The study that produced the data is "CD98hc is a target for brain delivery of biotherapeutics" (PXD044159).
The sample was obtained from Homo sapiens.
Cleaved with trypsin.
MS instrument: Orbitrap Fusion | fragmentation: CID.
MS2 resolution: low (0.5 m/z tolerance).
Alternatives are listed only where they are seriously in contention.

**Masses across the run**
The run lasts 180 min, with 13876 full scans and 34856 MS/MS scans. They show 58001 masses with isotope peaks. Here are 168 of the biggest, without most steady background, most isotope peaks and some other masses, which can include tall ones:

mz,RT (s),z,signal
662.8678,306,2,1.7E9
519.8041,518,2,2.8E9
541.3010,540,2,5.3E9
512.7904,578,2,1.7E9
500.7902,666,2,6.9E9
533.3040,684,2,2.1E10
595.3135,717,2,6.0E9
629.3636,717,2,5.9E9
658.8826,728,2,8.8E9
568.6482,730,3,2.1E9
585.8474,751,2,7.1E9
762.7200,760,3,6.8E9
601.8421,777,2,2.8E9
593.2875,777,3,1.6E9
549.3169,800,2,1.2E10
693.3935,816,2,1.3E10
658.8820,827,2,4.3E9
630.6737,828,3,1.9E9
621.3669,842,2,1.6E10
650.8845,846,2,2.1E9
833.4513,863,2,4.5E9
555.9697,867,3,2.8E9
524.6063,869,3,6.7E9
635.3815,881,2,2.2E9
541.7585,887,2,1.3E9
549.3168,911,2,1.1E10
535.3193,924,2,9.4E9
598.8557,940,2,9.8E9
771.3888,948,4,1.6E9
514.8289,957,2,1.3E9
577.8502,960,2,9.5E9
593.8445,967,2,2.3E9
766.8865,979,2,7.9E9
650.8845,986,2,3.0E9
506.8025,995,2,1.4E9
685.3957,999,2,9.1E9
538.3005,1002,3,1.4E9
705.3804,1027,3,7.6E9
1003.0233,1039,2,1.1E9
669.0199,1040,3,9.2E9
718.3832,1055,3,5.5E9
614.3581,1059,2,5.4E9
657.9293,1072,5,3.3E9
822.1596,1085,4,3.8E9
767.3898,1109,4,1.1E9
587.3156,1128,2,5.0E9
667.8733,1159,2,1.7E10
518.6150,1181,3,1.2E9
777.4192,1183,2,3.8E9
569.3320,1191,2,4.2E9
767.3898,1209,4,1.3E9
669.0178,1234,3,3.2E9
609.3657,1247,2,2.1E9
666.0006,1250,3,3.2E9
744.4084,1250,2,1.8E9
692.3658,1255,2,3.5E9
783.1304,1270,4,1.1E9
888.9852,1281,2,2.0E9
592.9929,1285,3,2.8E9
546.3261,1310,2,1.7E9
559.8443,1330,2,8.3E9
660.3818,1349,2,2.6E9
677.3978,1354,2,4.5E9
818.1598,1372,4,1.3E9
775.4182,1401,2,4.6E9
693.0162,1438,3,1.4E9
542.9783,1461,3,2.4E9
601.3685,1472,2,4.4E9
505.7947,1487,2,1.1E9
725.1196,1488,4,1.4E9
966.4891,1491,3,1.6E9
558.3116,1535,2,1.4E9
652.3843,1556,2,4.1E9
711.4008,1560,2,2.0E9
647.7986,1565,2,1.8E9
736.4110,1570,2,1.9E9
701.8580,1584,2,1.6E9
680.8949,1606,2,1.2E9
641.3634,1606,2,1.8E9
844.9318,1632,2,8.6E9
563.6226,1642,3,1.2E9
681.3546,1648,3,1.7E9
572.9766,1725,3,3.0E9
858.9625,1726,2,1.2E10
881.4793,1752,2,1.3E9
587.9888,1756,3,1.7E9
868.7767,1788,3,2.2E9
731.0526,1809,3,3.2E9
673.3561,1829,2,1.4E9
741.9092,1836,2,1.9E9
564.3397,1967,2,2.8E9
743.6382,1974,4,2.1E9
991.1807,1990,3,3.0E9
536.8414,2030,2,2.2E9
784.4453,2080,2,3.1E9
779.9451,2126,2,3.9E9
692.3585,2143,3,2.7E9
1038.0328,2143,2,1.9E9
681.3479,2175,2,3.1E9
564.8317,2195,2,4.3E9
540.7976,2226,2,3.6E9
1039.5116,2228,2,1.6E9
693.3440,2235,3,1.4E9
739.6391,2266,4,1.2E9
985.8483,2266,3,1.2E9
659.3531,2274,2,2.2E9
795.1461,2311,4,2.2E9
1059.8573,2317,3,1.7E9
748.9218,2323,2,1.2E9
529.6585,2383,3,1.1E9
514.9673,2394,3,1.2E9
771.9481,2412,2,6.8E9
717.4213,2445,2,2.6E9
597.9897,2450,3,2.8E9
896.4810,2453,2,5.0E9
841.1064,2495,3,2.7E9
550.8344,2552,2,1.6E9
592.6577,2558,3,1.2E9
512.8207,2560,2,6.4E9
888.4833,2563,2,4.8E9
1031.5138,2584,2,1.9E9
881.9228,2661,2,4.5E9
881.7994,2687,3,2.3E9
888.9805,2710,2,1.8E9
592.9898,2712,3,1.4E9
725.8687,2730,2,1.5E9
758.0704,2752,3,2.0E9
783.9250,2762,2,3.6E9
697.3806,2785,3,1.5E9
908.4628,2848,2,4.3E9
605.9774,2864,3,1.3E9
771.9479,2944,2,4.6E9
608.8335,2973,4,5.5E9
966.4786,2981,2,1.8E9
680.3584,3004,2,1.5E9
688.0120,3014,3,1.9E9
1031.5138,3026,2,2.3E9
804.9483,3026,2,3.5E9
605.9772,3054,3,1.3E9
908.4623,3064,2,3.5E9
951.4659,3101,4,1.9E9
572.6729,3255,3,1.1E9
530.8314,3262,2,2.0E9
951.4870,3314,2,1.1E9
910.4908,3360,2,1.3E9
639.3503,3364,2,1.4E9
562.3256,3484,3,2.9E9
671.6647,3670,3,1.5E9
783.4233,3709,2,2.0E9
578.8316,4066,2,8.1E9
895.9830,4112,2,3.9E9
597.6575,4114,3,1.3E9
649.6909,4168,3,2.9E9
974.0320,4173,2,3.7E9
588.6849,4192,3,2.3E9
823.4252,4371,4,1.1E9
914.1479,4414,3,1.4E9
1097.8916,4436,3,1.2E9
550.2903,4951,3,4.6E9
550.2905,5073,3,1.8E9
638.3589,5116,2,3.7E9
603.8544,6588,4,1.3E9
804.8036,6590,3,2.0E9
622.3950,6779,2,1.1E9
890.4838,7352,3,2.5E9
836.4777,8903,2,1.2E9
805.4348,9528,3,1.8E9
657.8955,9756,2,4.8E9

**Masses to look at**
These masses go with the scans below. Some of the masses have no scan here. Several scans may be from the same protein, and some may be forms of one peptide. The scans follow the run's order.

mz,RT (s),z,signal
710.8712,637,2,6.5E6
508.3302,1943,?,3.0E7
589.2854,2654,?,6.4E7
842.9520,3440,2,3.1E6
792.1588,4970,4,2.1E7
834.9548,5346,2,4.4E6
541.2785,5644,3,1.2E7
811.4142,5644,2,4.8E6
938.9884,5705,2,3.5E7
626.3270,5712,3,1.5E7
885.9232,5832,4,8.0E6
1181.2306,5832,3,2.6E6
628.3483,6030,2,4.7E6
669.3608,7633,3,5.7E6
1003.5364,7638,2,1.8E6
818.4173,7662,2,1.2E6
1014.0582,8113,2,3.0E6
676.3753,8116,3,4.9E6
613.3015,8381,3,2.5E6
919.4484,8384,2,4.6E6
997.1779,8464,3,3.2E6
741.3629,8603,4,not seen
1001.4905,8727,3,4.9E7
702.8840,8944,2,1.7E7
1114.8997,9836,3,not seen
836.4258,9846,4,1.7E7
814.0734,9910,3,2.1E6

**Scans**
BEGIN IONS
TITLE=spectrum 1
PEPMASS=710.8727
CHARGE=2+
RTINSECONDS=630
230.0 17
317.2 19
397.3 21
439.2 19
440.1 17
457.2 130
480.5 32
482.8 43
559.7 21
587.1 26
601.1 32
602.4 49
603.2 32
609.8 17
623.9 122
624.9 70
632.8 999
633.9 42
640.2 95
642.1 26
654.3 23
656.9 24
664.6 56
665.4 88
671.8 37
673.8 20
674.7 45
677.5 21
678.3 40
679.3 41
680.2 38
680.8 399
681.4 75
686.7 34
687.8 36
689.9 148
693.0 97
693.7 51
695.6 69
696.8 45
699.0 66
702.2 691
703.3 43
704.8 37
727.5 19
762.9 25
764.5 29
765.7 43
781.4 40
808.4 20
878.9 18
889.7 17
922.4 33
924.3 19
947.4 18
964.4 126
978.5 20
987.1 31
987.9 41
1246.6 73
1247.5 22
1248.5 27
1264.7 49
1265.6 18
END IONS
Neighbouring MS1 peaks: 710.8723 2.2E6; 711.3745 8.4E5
Interpreted peaks:
mz,ion
317.2,b1
457.2,y4
623.9,b9++
640.2,b3
702.2,precursor-H2O++
764.5,y7-NH3
781.4,y7
808.4,b5
947.4,b6-NH3
964.4,b6
1246.6,b9
1247.5,b9 isotope
Leading candidate: [TMT6plex]-SYC[Carbamidomethyl]PARPGQR - 99%

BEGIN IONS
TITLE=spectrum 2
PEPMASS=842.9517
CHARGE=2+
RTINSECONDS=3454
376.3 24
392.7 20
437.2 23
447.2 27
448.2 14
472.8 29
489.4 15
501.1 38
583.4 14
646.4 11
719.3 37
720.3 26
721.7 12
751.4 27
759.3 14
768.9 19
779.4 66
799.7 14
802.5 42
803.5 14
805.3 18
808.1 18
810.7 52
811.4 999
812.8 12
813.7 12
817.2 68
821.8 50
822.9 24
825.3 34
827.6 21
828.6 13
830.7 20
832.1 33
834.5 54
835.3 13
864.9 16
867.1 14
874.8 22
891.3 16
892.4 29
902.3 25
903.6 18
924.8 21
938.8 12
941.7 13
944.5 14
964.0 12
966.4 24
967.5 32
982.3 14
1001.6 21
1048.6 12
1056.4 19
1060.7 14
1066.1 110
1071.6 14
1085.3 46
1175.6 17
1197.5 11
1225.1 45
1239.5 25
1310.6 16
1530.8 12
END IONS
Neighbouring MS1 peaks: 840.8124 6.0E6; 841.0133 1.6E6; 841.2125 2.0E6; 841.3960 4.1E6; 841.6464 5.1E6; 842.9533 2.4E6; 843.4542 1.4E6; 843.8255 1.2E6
Interpreted peaks:
mz,ion
376.3,y1
501.1,b3-H2O
719.3,y4
966.4,b7
Leading candidate: [TMT6plex]-AAM[Oxidation]QFGDTEIK[TMT6plex] - 90%

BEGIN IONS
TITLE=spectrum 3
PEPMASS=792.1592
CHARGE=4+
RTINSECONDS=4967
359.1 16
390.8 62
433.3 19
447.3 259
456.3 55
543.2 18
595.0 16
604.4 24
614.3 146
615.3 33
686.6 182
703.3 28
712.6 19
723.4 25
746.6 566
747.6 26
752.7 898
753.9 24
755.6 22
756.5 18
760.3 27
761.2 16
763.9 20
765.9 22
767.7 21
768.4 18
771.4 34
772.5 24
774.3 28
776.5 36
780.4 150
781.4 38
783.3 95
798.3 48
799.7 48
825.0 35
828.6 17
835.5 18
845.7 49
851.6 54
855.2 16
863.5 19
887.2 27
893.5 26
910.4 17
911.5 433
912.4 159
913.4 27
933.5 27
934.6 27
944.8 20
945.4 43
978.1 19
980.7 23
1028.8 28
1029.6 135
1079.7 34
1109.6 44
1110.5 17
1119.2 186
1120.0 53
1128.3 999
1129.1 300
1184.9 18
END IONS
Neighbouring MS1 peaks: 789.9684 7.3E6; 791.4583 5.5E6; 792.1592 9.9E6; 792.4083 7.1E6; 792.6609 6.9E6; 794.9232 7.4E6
Interpreted peaks:
mz,ion
456.3,b2
614.3,b4
615.3,b4 isotope
686.6,y21+++
752.7,y23+++
780.4,b6-H2O
781.4,b6-H2O isotope
798.3,b6
893.5,b7-H2O
911.5,b7
912.4,b7 isotope
933.5,y9
1079.7,y22++
1109.6,b9
1110.5,b9 isotope
1119.2,y23-H2O++
1128.3,y23++
Leading candidate: [TMT6plex]-EPSAPSIPTPAYQSSPAGGHAPTPPTPAPR - 99%

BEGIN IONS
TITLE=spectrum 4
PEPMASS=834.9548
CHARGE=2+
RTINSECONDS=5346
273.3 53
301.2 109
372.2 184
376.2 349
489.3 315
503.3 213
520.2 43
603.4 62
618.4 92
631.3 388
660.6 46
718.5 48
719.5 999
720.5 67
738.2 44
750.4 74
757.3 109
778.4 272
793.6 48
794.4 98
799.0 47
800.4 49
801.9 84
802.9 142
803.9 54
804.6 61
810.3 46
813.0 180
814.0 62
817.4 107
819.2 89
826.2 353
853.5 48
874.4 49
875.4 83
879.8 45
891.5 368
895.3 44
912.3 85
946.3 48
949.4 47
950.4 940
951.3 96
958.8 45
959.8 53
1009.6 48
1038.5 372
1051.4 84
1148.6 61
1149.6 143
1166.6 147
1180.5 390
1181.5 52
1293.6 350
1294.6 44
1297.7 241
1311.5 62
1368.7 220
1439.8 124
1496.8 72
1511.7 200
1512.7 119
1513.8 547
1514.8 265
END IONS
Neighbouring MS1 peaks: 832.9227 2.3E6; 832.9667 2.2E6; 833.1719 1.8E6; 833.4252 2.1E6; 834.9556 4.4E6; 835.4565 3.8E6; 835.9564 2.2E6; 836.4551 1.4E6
Compared with scan 2, this peptide measures about 15.99 Da lighter. Shared peaks include scan 2's y1 and y4. Moved by the same mass: that scan's b7 to 950.4.
Interpreted peaks:
mz,ion
273.3,a1
301.2,b1
372.2,b2
376.2,y1
489.3,y2
503.3,b3
603.4,a4
618.4,y3
631.3,b4
719.5,y4
720.5,y4 isotope
750.4,a5
778.4,b5
817.4,b6-H2O or y5-NH3
826.2,precursor-H2O++
874.4,y6-NH3
891.5,y6
950.4,b7
951.3,b7 isotope
1038.5,y7
1051.4,b8
1148.6,y8-H2O
1149.6,y8-NH3
1166.6,y8
1180.5,b9
1181.5,b9 isotope
1293.6,b10
1294.6,b10 isotope
1297.7,y9
1368.7,y10
Leading candidate: [TMT6plex]-AAMQFGDTEIK[TMT6plex] - 99%

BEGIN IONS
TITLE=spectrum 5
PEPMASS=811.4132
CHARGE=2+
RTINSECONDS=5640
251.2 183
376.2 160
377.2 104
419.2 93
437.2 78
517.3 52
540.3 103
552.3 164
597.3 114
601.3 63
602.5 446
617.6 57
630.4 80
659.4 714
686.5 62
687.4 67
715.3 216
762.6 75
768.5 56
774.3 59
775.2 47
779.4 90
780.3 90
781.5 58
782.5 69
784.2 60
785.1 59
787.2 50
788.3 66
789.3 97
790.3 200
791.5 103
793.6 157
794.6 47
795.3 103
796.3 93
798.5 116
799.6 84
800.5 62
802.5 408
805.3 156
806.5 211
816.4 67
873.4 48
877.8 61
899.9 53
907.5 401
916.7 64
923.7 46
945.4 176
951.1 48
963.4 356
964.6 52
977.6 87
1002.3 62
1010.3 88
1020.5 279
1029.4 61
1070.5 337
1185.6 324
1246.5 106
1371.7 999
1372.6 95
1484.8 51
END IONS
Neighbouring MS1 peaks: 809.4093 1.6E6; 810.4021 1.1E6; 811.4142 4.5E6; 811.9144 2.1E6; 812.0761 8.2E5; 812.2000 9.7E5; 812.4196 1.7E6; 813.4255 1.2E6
Interpreted peaks:
mz,ion
251.2,b2
376.2,y1
419.2,b3-H2O
437.2,b3
552.3,b4
602.5,y3
659.4,y4
686.5,y9++
687.4,a5
715.3,b5
798.5,b6-H2O
802.5,precursor-H2O++
806.5,y5
816.4,b6
907.5,y6
945.4,b7-H2O
963.4,b7
964.6,b7 isotope
1002.3,b8-H2O
1020.5,b8
1070.5,y7
1185.6,y8
1246.5,b10
1371.7,y9
1372.6,y9 isotope
1484.8,y10
Leading candidate: HLWDYTFGPEK[TMT6plex] - 99%

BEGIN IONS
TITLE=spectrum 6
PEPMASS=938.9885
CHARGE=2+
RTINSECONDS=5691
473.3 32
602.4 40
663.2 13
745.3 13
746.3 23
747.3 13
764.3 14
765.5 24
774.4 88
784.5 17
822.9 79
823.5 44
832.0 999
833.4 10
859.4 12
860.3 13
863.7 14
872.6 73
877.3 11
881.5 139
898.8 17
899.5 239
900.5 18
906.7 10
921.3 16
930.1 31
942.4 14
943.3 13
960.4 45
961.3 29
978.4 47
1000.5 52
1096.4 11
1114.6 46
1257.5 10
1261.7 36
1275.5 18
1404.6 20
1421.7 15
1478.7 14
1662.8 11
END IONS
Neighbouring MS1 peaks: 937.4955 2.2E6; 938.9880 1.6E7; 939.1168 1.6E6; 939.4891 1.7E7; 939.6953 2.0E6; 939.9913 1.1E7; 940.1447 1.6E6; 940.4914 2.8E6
Interpreted peaks:
mz,ion
473.3,y2
602.4,y3
745.3,b7-H2O
746.3,b7-NH3
747.3,b7-NH3 isotope
774.4,y12-H2O++
822.9,y13-H2O++
832.0,y13++
872.6,b14-H2O++
877.3,b8
881.5,y6-H2O or b14++
899.5,y6
900.5,y6 isotope
930.1,precursor-H2O++
960.4,b9-H2O
978.4,b9
1000.5,y7
1114.6,y8
1257.5,b12-H2O
1261.7,y9
1275.5,b12
Leading candidate: TLPSGC[Carbamidomethyl]FNTPSIEK[TMT6plex]P - 99%

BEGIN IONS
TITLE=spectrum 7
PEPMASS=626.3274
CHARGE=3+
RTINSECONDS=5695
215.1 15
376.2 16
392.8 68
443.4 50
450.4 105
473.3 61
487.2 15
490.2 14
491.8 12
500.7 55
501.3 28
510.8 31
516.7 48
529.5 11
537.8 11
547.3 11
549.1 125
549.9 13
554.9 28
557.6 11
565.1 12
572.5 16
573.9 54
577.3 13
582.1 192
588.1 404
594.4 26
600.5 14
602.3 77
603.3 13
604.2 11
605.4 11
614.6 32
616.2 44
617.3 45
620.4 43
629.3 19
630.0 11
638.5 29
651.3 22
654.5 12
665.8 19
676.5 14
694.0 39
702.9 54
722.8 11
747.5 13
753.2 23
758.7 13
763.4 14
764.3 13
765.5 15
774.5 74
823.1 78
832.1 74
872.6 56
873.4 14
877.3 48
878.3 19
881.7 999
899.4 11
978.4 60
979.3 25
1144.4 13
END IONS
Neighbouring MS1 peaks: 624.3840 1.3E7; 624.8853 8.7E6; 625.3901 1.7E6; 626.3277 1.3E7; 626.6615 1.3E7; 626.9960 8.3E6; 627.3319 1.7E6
Same neutral mass as scan 6, in a different charge state and at about the same time. The peaks in common include that scan's b8, b9, y2, y3 and y13++.
Interpreted peaks:
mz,ion
450.4,y6++
473.3,y2
500.7,y7++
549.1,y8-H2O++
582.1,b11++
588.1,a6 or b14+++
602.3,y3
603.3,y3 isotope
616.2,b6
638.5,b12++
774.5,y12-H2O++
832.1,y13++
877.3,b8
878.3,b8 isotope
881.7,b14++
978.4,b9
979.3,b9 isotope
Leading candidate: TLPSGC[Carbamidomethyl]FNTPSIEK[TMT6plex]P - 99%

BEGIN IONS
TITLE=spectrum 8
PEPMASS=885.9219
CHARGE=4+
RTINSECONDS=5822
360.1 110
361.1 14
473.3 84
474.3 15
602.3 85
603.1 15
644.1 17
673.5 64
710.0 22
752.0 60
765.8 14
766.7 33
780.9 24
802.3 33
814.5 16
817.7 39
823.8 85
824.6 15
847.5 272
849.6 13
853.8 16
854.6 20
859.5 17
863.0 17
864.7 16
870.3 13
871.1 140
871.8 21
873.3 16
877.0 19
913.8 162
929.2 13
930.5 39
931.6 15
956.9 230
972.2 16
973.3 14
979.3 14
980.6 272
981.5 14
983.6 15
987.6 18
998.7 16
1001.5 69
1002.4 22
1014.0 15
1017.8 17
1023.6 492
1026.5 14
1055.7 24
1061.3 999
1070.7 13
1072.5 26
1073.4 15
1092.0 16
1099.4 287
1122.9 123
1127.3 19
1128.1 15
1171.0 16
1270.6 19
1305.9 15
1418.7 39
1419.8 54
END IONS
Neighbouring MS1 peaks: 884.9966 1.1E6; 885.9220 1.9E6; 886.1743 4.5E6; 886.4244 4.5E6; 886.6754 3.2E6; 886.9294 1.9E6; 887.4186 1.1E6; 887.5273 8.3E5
Interpreted peaks:
mz,ion
360.1,y3
361.1,y3 isotope
473.3,y4
474.3,y4 isotope
602.3,y5
603.1,y5 isotope
673.5,y6
752.0,b16+++
802.3,y7
823.8,b18+++
847.5,b19+++
854.6,b3-NH3
871.1,b20+++
913.8,b21+++
930.5,y8
931.6,y8 isotope
956.9,b22+++
980.6,b23+++
1001.5,y9
1002.4,y9 isotope
1023.6,b24+++
1061.3,b25+++
1072.5,y10
1073.4,y10 isotope
1099.4,b26+++
1122.9,b27+++
Leading candidate: [TMT6plex]-RK[TMT6plex]QDDADQDMMMAGMASQAAQEAEINAR - 99%

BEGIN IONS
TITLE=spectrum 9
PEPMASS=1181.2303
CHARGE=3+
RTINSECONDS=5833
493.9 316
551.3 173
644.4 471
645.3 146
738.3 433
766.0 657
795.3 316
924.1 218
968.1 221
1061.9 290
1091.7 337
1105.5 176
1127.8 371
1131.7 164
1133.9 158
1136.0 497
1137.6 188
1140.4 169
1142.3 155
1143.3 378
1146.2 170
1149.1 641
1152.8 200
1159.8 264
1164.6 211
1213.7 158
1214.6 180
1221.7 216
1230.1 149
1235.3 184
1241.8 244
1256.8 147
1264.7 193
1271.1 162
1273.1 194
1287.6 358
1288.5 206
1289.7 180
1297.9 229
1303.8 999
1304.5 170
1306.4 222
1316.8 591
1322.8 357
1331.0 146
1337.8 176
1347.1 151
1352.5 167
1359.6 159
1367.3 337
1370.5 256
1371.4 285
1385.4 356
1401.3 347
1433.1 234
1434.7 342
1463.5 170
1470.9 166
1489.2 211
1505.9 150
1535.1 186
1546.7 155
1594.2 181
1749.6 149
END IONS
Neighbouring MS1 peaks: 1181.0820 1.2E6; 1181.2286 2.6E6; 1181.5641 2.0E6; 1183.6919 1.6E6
Interpreted peaks:
mz,ion
493.9,b4++
551.3,b5++
644.4,b7++ or y12++
766.0,b9++
1127.8,b16++ or y21++
1235.3,b18++
1287.6,y12
1288.5,y12 isotope
1306.4,b20++
1370.5,b21++
1434.7,b22++
1535.1,b24++
1546.7,y15
Leading candidate: [TMT6plex]-RK[TMT6plex]QDDADQDMMMAGMASQAAQEAEINAR with an M+1 precursor - 50%; or [TMT6plex]-RK[TMT6plex]QDDADQDMMMAGMASQ[Deamidated]AAQEAEINAR - 20%

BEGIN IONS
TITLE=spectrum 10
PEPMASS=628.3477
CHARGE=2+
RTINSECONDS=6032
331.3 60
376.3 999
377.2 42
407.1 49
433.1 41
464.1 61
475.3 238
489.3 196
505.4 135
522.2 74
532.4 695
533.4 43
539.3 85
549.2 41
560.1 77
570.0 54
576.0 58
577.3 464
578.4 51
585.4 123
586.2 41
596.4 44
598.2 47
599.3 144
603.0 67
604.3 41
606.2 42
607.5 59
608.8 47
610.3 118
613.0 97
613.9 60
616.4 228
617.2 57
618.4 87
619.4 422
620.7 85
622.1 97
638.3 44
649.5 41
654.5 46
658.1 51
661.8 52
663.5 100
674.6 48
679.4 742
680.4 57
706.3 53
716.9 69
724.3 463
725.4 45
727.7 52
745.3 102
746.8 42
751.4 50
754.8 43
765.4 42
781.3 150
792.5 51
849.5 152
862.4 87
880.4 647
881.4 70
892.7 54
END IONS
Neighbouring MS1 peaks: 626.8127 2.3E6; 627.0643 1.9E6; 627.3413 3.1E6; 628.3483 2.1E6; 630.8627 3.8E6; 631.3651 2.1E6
Interpreted peaks:
mz,ion
376.3,y1
377.2,y1 isotope
407.1,b3
464.1,b4
475.3,y2
489.3,y7++
532.4,y3
533.4,y3 isotope
549.2,a5
577.3,b5
578.4,b5 isotope
619.4,precursor-H2O++
679.4,y4
680.4,y4 isotope
706.3,b6-H2O
724.3,b6
725.4,b6 isotope
781.3,b7
792.5,y5
849.5,y6
862.4,b8-H2O
880.4,b8
881.4,b8 isotope
Leading candidate: DYQGLFGVK[TMT6plex] - 99%

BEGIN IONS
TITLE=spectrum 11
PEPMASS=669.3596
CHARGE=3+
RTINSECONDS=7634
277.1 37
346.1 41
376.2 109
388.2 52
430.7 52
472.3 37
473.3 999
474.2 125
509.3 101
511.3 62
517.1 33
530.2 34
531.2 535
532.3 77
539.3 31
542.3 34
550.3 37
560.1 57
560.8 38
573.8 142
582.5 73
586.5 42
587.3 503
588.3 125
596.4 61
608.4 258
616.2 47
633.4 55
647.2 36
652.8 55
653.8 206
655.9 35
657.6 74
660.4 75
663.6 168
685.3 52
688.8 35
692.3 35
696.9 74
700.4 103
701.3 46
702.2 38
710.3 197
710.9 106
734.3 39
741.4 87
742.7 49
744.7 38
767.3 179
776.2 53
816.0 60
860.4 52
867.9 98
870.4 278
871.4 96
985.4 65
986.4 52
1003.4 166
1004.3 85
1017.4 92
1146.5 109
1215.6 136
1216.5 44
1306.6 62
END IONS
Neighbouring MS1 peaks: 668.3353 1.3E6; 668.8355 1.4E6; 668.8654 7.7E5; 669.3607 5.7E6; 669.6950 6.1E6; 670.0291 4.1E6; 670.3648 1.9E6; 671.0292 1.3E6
Interpreted peaks:
mz,ion
376.2,y1
430.7,y5++
473.3,y2
474.2,y2 isotope
509.3,b7++
531.2,b3
532.3,b3 isotope
573.8,b8++
587.3,y3
588.3,y3 isotope
633.4,y8++
653.8,b9++
663.6,precursor-H2O+++
700.4,y4
710.3,b10++
741.4,b5
767.3,b11++
816.0,b12++
860.4,y5
870.4,b6
871.4,b6 isotope
1017.4,b7
1146.5,b8
1306.6,b9
Leading candidate: [TMT6plex]-DSVPLEFEC[Carbamidomethyl]INPK[TMT6plex] - 99%

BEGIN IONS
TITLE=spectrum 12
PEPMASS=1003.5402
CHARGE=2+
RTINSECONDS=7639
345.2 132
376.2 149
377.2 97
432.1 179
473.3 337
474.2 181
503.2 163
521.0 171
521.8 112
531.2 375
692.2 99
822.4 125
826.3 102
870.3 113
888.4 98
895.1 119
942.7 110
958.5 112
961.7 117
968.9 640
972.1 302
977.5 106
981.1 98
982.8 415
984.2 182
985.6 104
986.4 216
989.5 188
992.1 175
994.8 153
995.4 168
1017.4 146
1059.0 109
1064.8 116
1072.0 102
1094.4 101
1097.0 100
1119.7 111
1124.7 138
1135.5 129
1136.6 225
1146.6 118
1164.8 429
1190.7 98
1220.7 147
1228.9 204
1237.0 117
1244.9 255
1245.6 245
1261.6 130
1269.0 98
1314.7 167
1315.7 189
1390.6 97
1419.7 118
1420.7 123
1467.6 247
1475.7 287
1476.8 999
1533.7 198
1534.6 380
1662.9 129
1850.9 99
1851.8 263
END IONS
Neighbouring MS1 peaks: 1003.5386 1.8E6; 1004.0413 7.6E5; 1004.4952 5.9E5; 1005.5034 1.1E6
Same neutral mass as scan 11, in a different charge state and at about the same time. Shared peaks include that scan's b3, b6, b7, b8, y1 and y2.
Interpreted peaks:
mz,ion
345.2,b1
376.2,y1
432.1,b2
473.3,y2
503.2,a3
531.2,b3
870.3,b6
989.5,y6
994.8,precursor-H2O++
1017.4,b7
1136.6,y7
1146.6,b8
1419.7,b10
1420.7,b10 isotope
1475.7,y10
1533.7,b11
Leading candidate: [TMT6plex]-DSVPLEFEC[Carbamidomethyl]INPK[TMT6plex] - 99%

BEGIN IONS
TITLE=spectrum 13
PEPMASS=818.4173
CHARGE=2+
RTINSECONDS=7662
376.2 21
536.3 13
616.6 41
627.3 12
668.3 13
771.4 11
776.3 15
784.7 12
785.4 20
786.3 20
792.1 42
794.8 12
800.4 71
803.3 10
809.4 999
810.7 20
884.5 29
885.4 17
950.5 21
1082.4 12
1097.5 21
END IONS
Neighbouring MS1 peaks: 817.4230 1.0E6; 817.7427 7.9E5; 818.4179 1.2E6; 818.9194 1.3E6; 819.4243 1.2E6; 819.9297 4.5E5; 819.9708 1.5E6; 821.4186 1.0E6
Interpreted peaks: no ion series assigned
Leading candidate: no confident match

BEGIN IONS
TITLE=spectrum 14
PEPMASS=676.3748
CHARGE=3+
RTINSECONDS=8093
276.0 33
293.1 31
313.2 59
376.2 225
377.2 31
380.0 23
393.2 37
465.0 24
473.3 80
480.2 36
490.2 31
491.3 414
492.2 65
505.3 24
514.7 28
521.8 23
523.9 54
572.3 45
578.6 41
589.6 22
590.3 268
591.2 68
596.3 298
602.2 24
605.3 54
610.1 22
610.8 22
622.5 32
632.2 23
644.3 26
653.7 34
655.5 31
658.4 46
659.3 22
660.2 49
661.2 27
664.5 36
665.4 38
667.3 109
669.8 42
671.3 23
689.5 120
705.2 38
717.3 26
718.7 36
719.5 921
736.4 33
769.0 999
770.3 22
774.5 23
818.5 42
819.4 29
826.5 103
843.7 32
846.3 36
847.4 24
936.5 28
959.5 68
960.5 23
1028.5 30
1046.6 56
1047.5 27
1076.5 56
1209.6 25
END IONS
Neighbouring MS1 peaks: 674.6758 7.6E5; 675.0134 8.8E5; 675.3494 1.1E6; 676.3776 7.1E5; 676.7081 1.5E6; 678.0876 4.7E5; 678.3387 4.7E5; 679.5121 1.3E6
Interpreted peaks:
mz,ion
376.2,y1
377.2,y1 isotope
393.2,b1
473.3,y2-H2O
480.2,b6++
490.2,b2
491.3,y2
492.2,y2 isotope
572.3,y3-H2O
590.3,y3
596.3,b8-H2O++
605.3,b8++
669.8,b9++
689.5,y4
717.3,b4
719.5,b10++
769.0,b11++
826.5,b12++
959.5,b6
960.5,b6 isotope
1028.5,b7-H2O
1046.6,b7
1047.5,b7 isotope
1209.6,b8
Leading candidate: [TMT6plex]-YPNIELSYEVVDK[TMT6plex] - 99%

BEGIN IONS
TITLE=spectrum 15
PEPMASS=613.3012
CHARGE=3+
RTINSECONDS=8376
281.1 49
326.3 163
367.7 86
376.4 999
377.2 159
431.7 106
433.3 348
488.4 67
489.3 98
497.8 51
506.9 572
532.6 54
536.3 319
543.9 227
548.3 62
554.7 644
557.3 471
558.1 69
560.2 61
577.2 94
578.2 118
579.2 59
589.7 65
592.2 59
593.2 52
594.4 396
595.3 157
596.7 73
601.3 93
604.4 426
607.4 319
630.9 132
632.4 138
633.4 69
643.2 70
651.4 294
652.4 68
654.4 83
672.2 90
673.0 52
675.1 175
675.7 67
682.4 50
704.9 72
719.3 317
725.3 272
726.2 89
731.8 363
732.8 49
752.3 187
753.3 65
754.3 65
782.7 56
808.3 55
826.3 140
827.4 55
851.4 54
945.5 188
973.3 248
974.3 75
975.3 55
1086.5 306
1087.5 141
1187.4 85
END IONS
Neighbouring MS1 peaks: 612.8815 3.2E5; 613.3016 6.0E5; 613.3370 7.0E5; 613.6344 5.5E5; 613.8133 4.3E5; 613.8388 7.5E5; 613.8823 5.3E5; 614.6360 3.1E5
Interpreted peaks:
mz,ion
326.3,y3++
376.4,y1
433.3,y5++
497.8,y6-H2O++
506.9,y6++
536.3,y2
543.9,b9++
548.3,y7-H2O++
557.3,y7++
560.2,b5-H2O
578.2,b5
579.2,b5 isotope
594.4,b10++
607.4,precursor-H2O+++
630.9,y8++
651.4,y3
652.4,y3 isotope
725.3,b6
726.2,b6 isotope
731.8,b12++
752.3,y4
753.3,y4 isotope
808.3,b7-H2O
826.3,b7
827.4,b7 isotope
973.3,b8
974.3,b8 isotope
1086.5,b9
1087.5,b9 isotope
1187.4,b10
Leading candidate: IGDEYFTFITDC[Carbamidomethyl]K[TMT6plex] - 99%

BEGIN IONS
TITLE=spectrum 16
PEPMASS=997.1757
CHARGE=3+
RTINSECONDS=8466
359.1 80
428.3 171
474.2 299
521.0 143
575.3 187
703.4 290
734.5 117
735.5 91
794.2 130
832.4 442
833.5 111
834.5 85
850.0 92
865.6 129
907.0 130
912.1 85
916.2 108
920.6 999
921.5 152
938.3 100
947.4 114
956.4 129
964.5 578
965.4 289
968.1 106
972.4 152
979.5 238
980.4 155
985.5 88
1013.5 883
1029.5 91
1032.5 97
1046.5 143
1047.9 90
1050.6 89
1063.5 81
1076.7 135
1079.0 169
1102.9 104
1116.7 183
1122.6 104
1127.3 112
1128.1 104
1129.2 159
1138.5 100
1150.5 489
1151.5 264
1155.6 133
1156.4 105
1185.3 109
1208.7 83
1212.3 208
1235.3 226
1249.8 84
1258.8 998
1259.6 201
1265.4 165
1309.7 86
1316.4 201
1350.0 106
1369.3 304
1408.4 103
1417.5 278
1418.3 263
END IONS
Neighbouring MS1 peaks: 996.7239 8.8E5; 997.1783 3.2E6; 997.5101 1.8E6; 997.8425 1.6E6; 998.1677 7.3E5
Interpreted peaks:
mz,ion
359.1,b1
474.2,b2
734.5,b4
920.6,b15++
956.4,b16++
964.5,y9
965.4,y9 isotope
972.4,y19++
1013.5,b17++
1029.5,b7-NH3
1046.5,b7
1050.6,y20++
1063.5,b18++
1079.0,y21++
1127.3,b20++
1150.5,y11
1151.5,y11 isotope
1185.3,y23++
1208.7,b21++
1258.8,y24++
1316.4,y25++
1408.4,b25++
Leading candidate: [TMT6plex]-EDFLVGRPPELGQGDADVAGYLQSAR - 99%

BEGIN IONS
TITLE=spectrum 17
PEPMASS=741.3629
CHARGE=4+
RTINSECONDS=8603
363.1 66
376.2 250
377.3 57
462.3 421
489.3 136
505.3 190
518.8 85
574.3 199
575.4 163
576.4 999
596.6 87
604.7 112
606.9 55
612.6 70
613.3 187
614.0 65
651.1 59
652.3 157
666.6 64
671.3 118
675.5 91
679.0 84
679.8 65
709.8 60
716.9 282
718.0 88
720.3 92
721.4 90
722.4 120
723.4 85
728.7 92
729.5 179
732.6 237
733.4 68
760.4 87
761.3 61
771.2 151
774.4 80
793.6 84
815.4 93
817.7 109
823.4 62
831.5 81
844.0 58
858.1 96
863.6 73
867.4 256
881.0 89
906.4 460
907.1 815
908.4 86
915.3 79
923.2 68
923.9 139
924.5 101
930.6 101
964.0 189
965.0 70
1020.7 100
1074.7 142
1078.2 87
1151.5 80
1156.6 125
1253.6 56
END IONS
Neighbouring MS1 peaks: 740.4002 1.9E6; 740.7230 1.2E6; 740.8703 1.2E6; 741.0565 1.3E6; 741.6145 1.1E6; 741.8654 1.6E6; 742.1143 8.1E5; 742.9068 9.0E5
Interpreted peaks:
mz,ion
376.2,y1
377.3,y1 isotope
462.3,b5++
505.3,y2
518.8,b6++
576.4,b7++
604.7,y12+++
652.3,y3
671.3,b3
716.9,b15+++
771.2,b16+++
793.6,y10++
815.4,y4
858.1,y11++
867.4,b12++
906.4,y12++
964.0,y13++
1020.7,y14++
1074.7,b15++
1078.2,y15++
1151.5,b7
Leading candidate: [TMT6plex]-DYYHDLDPEEARDWLYFEK[TMT6plex] - 99%

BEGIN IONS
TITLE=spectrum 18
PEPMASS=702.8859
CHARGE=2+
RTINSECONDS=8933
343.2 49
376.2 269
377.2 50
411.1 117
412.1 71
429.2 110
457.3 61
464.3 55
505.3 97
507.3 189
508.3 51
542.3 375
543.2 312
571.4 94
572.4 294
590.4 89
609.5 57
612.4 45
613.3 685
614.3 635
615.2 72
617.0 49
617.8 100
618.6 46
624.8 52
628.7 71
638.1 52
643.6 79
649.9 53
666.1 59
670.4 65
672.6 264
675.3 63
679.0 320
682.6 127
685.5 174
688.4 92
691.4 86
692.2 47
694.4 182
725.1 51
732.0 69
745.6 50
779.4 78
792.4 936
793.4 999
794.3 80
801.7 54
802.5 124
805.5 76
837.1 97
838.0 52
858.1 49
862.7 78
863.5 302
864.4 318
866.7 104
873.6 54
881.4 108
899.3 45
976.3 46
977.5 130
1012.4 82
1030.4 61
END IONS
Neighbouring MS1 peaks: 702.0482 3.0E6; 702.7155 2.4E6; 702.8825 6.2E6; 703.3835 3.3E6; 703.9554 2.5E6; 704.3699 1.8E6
Interpreted peaks: no ion series assigned
Leading candidate: none found

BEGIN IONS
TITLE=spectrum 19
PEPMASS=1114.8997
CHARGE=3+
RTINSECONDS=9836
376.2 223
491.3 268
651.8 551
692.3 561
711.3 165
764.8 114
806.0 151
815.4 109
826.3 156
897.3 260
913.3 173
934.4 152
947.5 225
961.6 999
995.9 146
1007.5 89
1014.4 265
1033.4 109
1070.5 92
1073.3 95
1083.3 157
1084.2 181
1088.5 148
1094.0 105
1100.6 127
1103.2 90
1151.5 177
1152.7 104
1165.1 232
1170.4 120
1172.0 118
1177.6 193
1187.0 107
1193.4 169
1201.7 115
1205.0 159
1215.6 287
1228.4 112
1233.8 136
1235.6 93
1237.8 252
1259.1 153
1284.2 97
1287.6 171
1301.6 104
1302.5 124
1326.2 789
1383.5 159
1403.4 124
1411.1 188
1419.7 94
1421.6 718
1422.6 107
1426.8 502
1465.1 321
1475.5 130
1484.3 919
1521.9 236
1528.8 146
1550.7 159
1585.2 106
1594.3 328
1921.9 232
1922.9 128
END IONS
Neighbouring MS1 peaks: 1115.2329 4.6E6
Interpreted peaks:
mz,ion
376.2,y1
491.3,y2
651.8,b9++
692.3,b4
711.3,y10++
764.8,b11++
815.4,b12++
826.3,y5
897.3,b13++
913.3,y6
934.4,b6
961.6,b14++
1014.4,y7
1165.1,b17++
1177.6,y8
1205.0,y18++
1215.6,b18++
1259.1,b19++
1287.6,b20++
1302.5,b9
1326.2,y20++
1383.5,y21++
1421.6,y10
1422.6,y10 isotope
1426.8,b22++
1465.1,y22++
1484.3,b23++
1521.9,y23++
1528.8,b11
1550.7,y11
1921.9,b14
1922.9,b14 isotope
Leading candidate: [TMT6plex]-AIYDIERPDLITYEPFYTSGYDDK[TMT6plex] - 99%

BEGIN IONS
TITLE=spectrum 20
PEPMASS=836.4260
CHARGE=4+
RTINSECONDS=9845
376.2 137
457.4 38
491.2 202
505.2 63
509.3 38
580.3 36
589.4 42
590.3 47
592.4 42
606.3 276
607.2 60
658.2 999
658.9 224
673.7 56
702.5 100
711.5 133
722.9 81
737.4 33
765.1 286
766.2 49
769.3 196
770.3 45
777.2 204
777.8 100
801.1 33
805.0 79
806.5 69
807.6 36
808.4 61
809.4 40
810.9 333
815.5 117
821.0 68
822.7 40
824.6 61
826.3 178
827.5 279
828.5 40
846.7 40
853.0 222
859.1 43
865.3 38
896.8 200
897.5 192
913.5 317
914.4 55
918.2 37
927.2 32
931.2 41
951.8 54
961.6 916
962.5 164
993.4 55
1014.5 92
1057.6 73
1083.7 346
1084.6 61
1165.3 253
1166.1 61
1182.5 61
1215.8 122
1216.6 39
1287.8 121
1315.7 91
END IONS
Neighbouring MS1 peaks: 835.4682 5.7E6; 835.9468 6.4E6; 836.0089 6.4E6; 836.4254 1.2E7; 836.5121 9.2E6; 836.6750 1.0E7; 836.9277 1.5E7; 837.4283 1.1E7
Same neutral mass as scan 19, in a different charge state and at about the same time. Recurring here: scan 19's b18++, b20++, y1, y2, y5, y6, y7 and y10++.
Interpreted peaks:
mz,ion
376.2,y1
457.4,y6++
491.2,y2
606.3,y3
607.2,y3 isotope
711.5,y10++
765.1,b11++
769.3,y4
770.3,y4 isotope
808.4,y5-H2O
815.5,b12++
826.3,y5
896.8,b13++
913.5,y6
914.4,y6 isotope
961.6,b14++
1014.5,y7
1083.7,b16++
1165.3,b17++
1215.8,b18++
1287.8,b20++
Leading candidate: [TMT6plex]-AIYDIERPDLITYEPFYTSGYDDK[TMT6plex] - 99%

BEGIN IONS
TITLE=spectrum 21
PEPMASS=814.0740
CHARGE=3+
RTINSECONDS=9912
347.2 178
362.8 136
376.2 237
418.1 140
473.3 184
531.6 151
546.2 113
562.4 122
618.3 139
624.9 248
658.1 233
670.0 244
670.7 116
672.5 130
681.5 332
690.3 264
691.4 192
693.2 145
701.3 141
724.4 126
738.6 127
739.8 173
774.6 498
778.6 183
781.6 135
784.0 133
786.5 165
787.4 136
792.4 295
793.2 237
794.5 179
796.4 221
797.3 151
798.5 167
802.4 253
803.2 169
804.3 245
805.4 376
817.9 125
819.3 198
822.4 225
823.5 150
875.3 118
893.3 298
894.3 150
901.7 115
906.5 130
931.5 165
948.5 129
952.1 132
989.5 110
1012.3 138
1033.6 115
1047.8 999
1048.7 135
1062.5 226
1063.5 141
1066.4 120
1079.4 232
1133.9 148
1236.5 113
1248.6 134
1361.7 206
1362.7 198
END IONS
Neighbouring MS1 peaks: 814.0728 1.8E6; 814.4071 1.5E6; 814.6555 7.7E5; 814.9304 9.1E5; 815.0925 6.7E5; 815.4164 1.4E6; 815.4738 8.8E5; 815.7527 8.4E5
Interpreted peaks:
mz,ion
347.2,y3
418.1,y4
546.2,y5
624.9,b10++
672.5,b4-H2O or b11-H2O++
681.5,b11++
690.3,b4
693.2,y6
774.6,b12++
804.3,y7-H2O
805.4,y7-NH3
819.3,b5
822.4,y7
823.5,y7 isotope
893.3,y8
894.3,y8 isotope
906.5,b6
1012.3,b16++
1047.8,b17++
1062.5,b8
1063.5,b8 isotope
1079.4,y9
1133.9,b19++
1248.6,b10
1361.7,b11
1362.7,b11 isotope
Leading candidate: [TMT6plex]-TFLVESGVGELWAEM[Oxidation]QAGDR - 99%

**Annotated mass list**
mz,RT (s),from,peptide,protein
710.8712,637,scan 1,[TMT6plex]-SYC[Carbamidomethyl]PARPGQR,HSPA12B
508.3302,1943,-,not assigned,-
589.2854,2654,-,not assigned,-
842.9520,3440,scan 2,[TMT6plex]-AAM[Oxidation]QFGDTEIK[TMT6plex],HSPA12B
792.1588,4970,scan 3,[TMT6plex]-EPSAPSIPTPAYQSSPAGGHAPTPPTPAPR,PDCD6IP
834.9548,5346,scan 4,[TMT6plex]-AAMQFGDTEIK[TMT6plex],HSPA12B
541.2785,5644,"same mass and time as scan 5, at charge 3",HLWDYTFGPEK[TMT6plex],ACTR2
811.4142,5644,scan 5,HLWDYTFGPEK[TMT6plex],ACTR2
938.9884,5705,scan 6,TLPSGC[Carbamidomethyl]FNTPSIEK[TMT6plex]P,LAMC1
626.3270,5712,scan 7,TLPSGC[Carbamidomethyl]FNTPSIEK[TMT6plex]P,LAMC1
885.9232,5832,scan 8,[TMT6plex]-RK[TMT6plex]QDDADQDMMMAGMASQAAQEAEINAR,LAMC1
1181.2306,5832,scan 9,[TMT6plex]-RK[TMT6plex]QDDADQDMMMAGMASQAAQEAEINAR with an M+1 precursor (uncertain),"LAMC1, if the peptide is right"
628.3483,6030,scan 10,DYQGLFGVK[TMT6plex],ABLIM1
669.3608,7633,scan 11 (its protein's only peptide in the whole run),[TMT6plex]-DSVPLEFEC[Carbamidomethyl]INPK[TMT6plex],CPNE2 (rests on one peptide)
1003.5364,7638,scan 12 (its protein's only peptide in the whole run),[TMT6plex]-DSVPLEFEC[Carbamidomethyl]INPK[TMT6plex],CPNE2 (rests on one peptide)
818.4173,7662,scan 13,not assigned,-
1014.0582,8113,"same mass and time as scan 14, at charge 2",[TMT6plex]-YPNIELSYEVVDK[TMT6plex],SNRNP200
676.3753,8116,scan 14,[TMT6plex]-YPNIELSYEVVDK[TMT6plex],SNRNP200
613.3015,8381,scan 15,IGDEYFTFITDC[Carbamidomethyl]K[TMT6plex],CCT3
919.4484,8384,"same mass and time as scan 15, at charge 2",IGDEYFTFITDC[Carbamidomethyl]K[TMT6plex],CCT3
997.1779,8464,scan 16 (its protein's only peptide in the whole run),[TMT6plex]-EDFLVGRPPELGQGDADVAGYLQSAR,FCSK (rests on one peptide)
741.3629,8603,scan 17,[TMT6plex]-DYYHDLDPEEARDWLYFEK[TMT6plex],HSPA12B
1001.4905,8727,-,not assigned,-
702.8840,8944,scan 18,not assigned,-
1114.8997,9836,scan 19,[TMT6plex]-AIYDIERPDLITYEPFYTSGYDDK[TMT6plex],ABLIM1
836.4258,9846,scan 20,[TMT6plex]-AIYDIERPDLITYEPFYTSGYDDK[TMT6plex],ABLIM1
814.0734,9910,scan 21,[TMT6plex]-TFLVESGVGELWAEM[Oxidation]QAGDR,HSPA12B

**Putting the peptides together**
- Scans 1, 2, 4, 17 and 21: 4 peptides of Heat shock 70 kDa protein 12B (HSPA12B, Q96MM6). These scans cover residues 124-142, 296-315, 593-602 and 655-665 of its 686 residues.
- Scans 6, 7 and 8: 2 peptides of Laminin subunit gamma-1 (LAMC1, P11047). These scans cover residues 1477-1504 and 1595-1609 of its 1609 residues. Scan 9 may belong here too.
- Scans 10, 19 and 20: 2 peptides of Actin-binding LIM protein 1 (ABLIM1, O14639). These scans cover residues 276-284 and 394-417 of its 778 residues.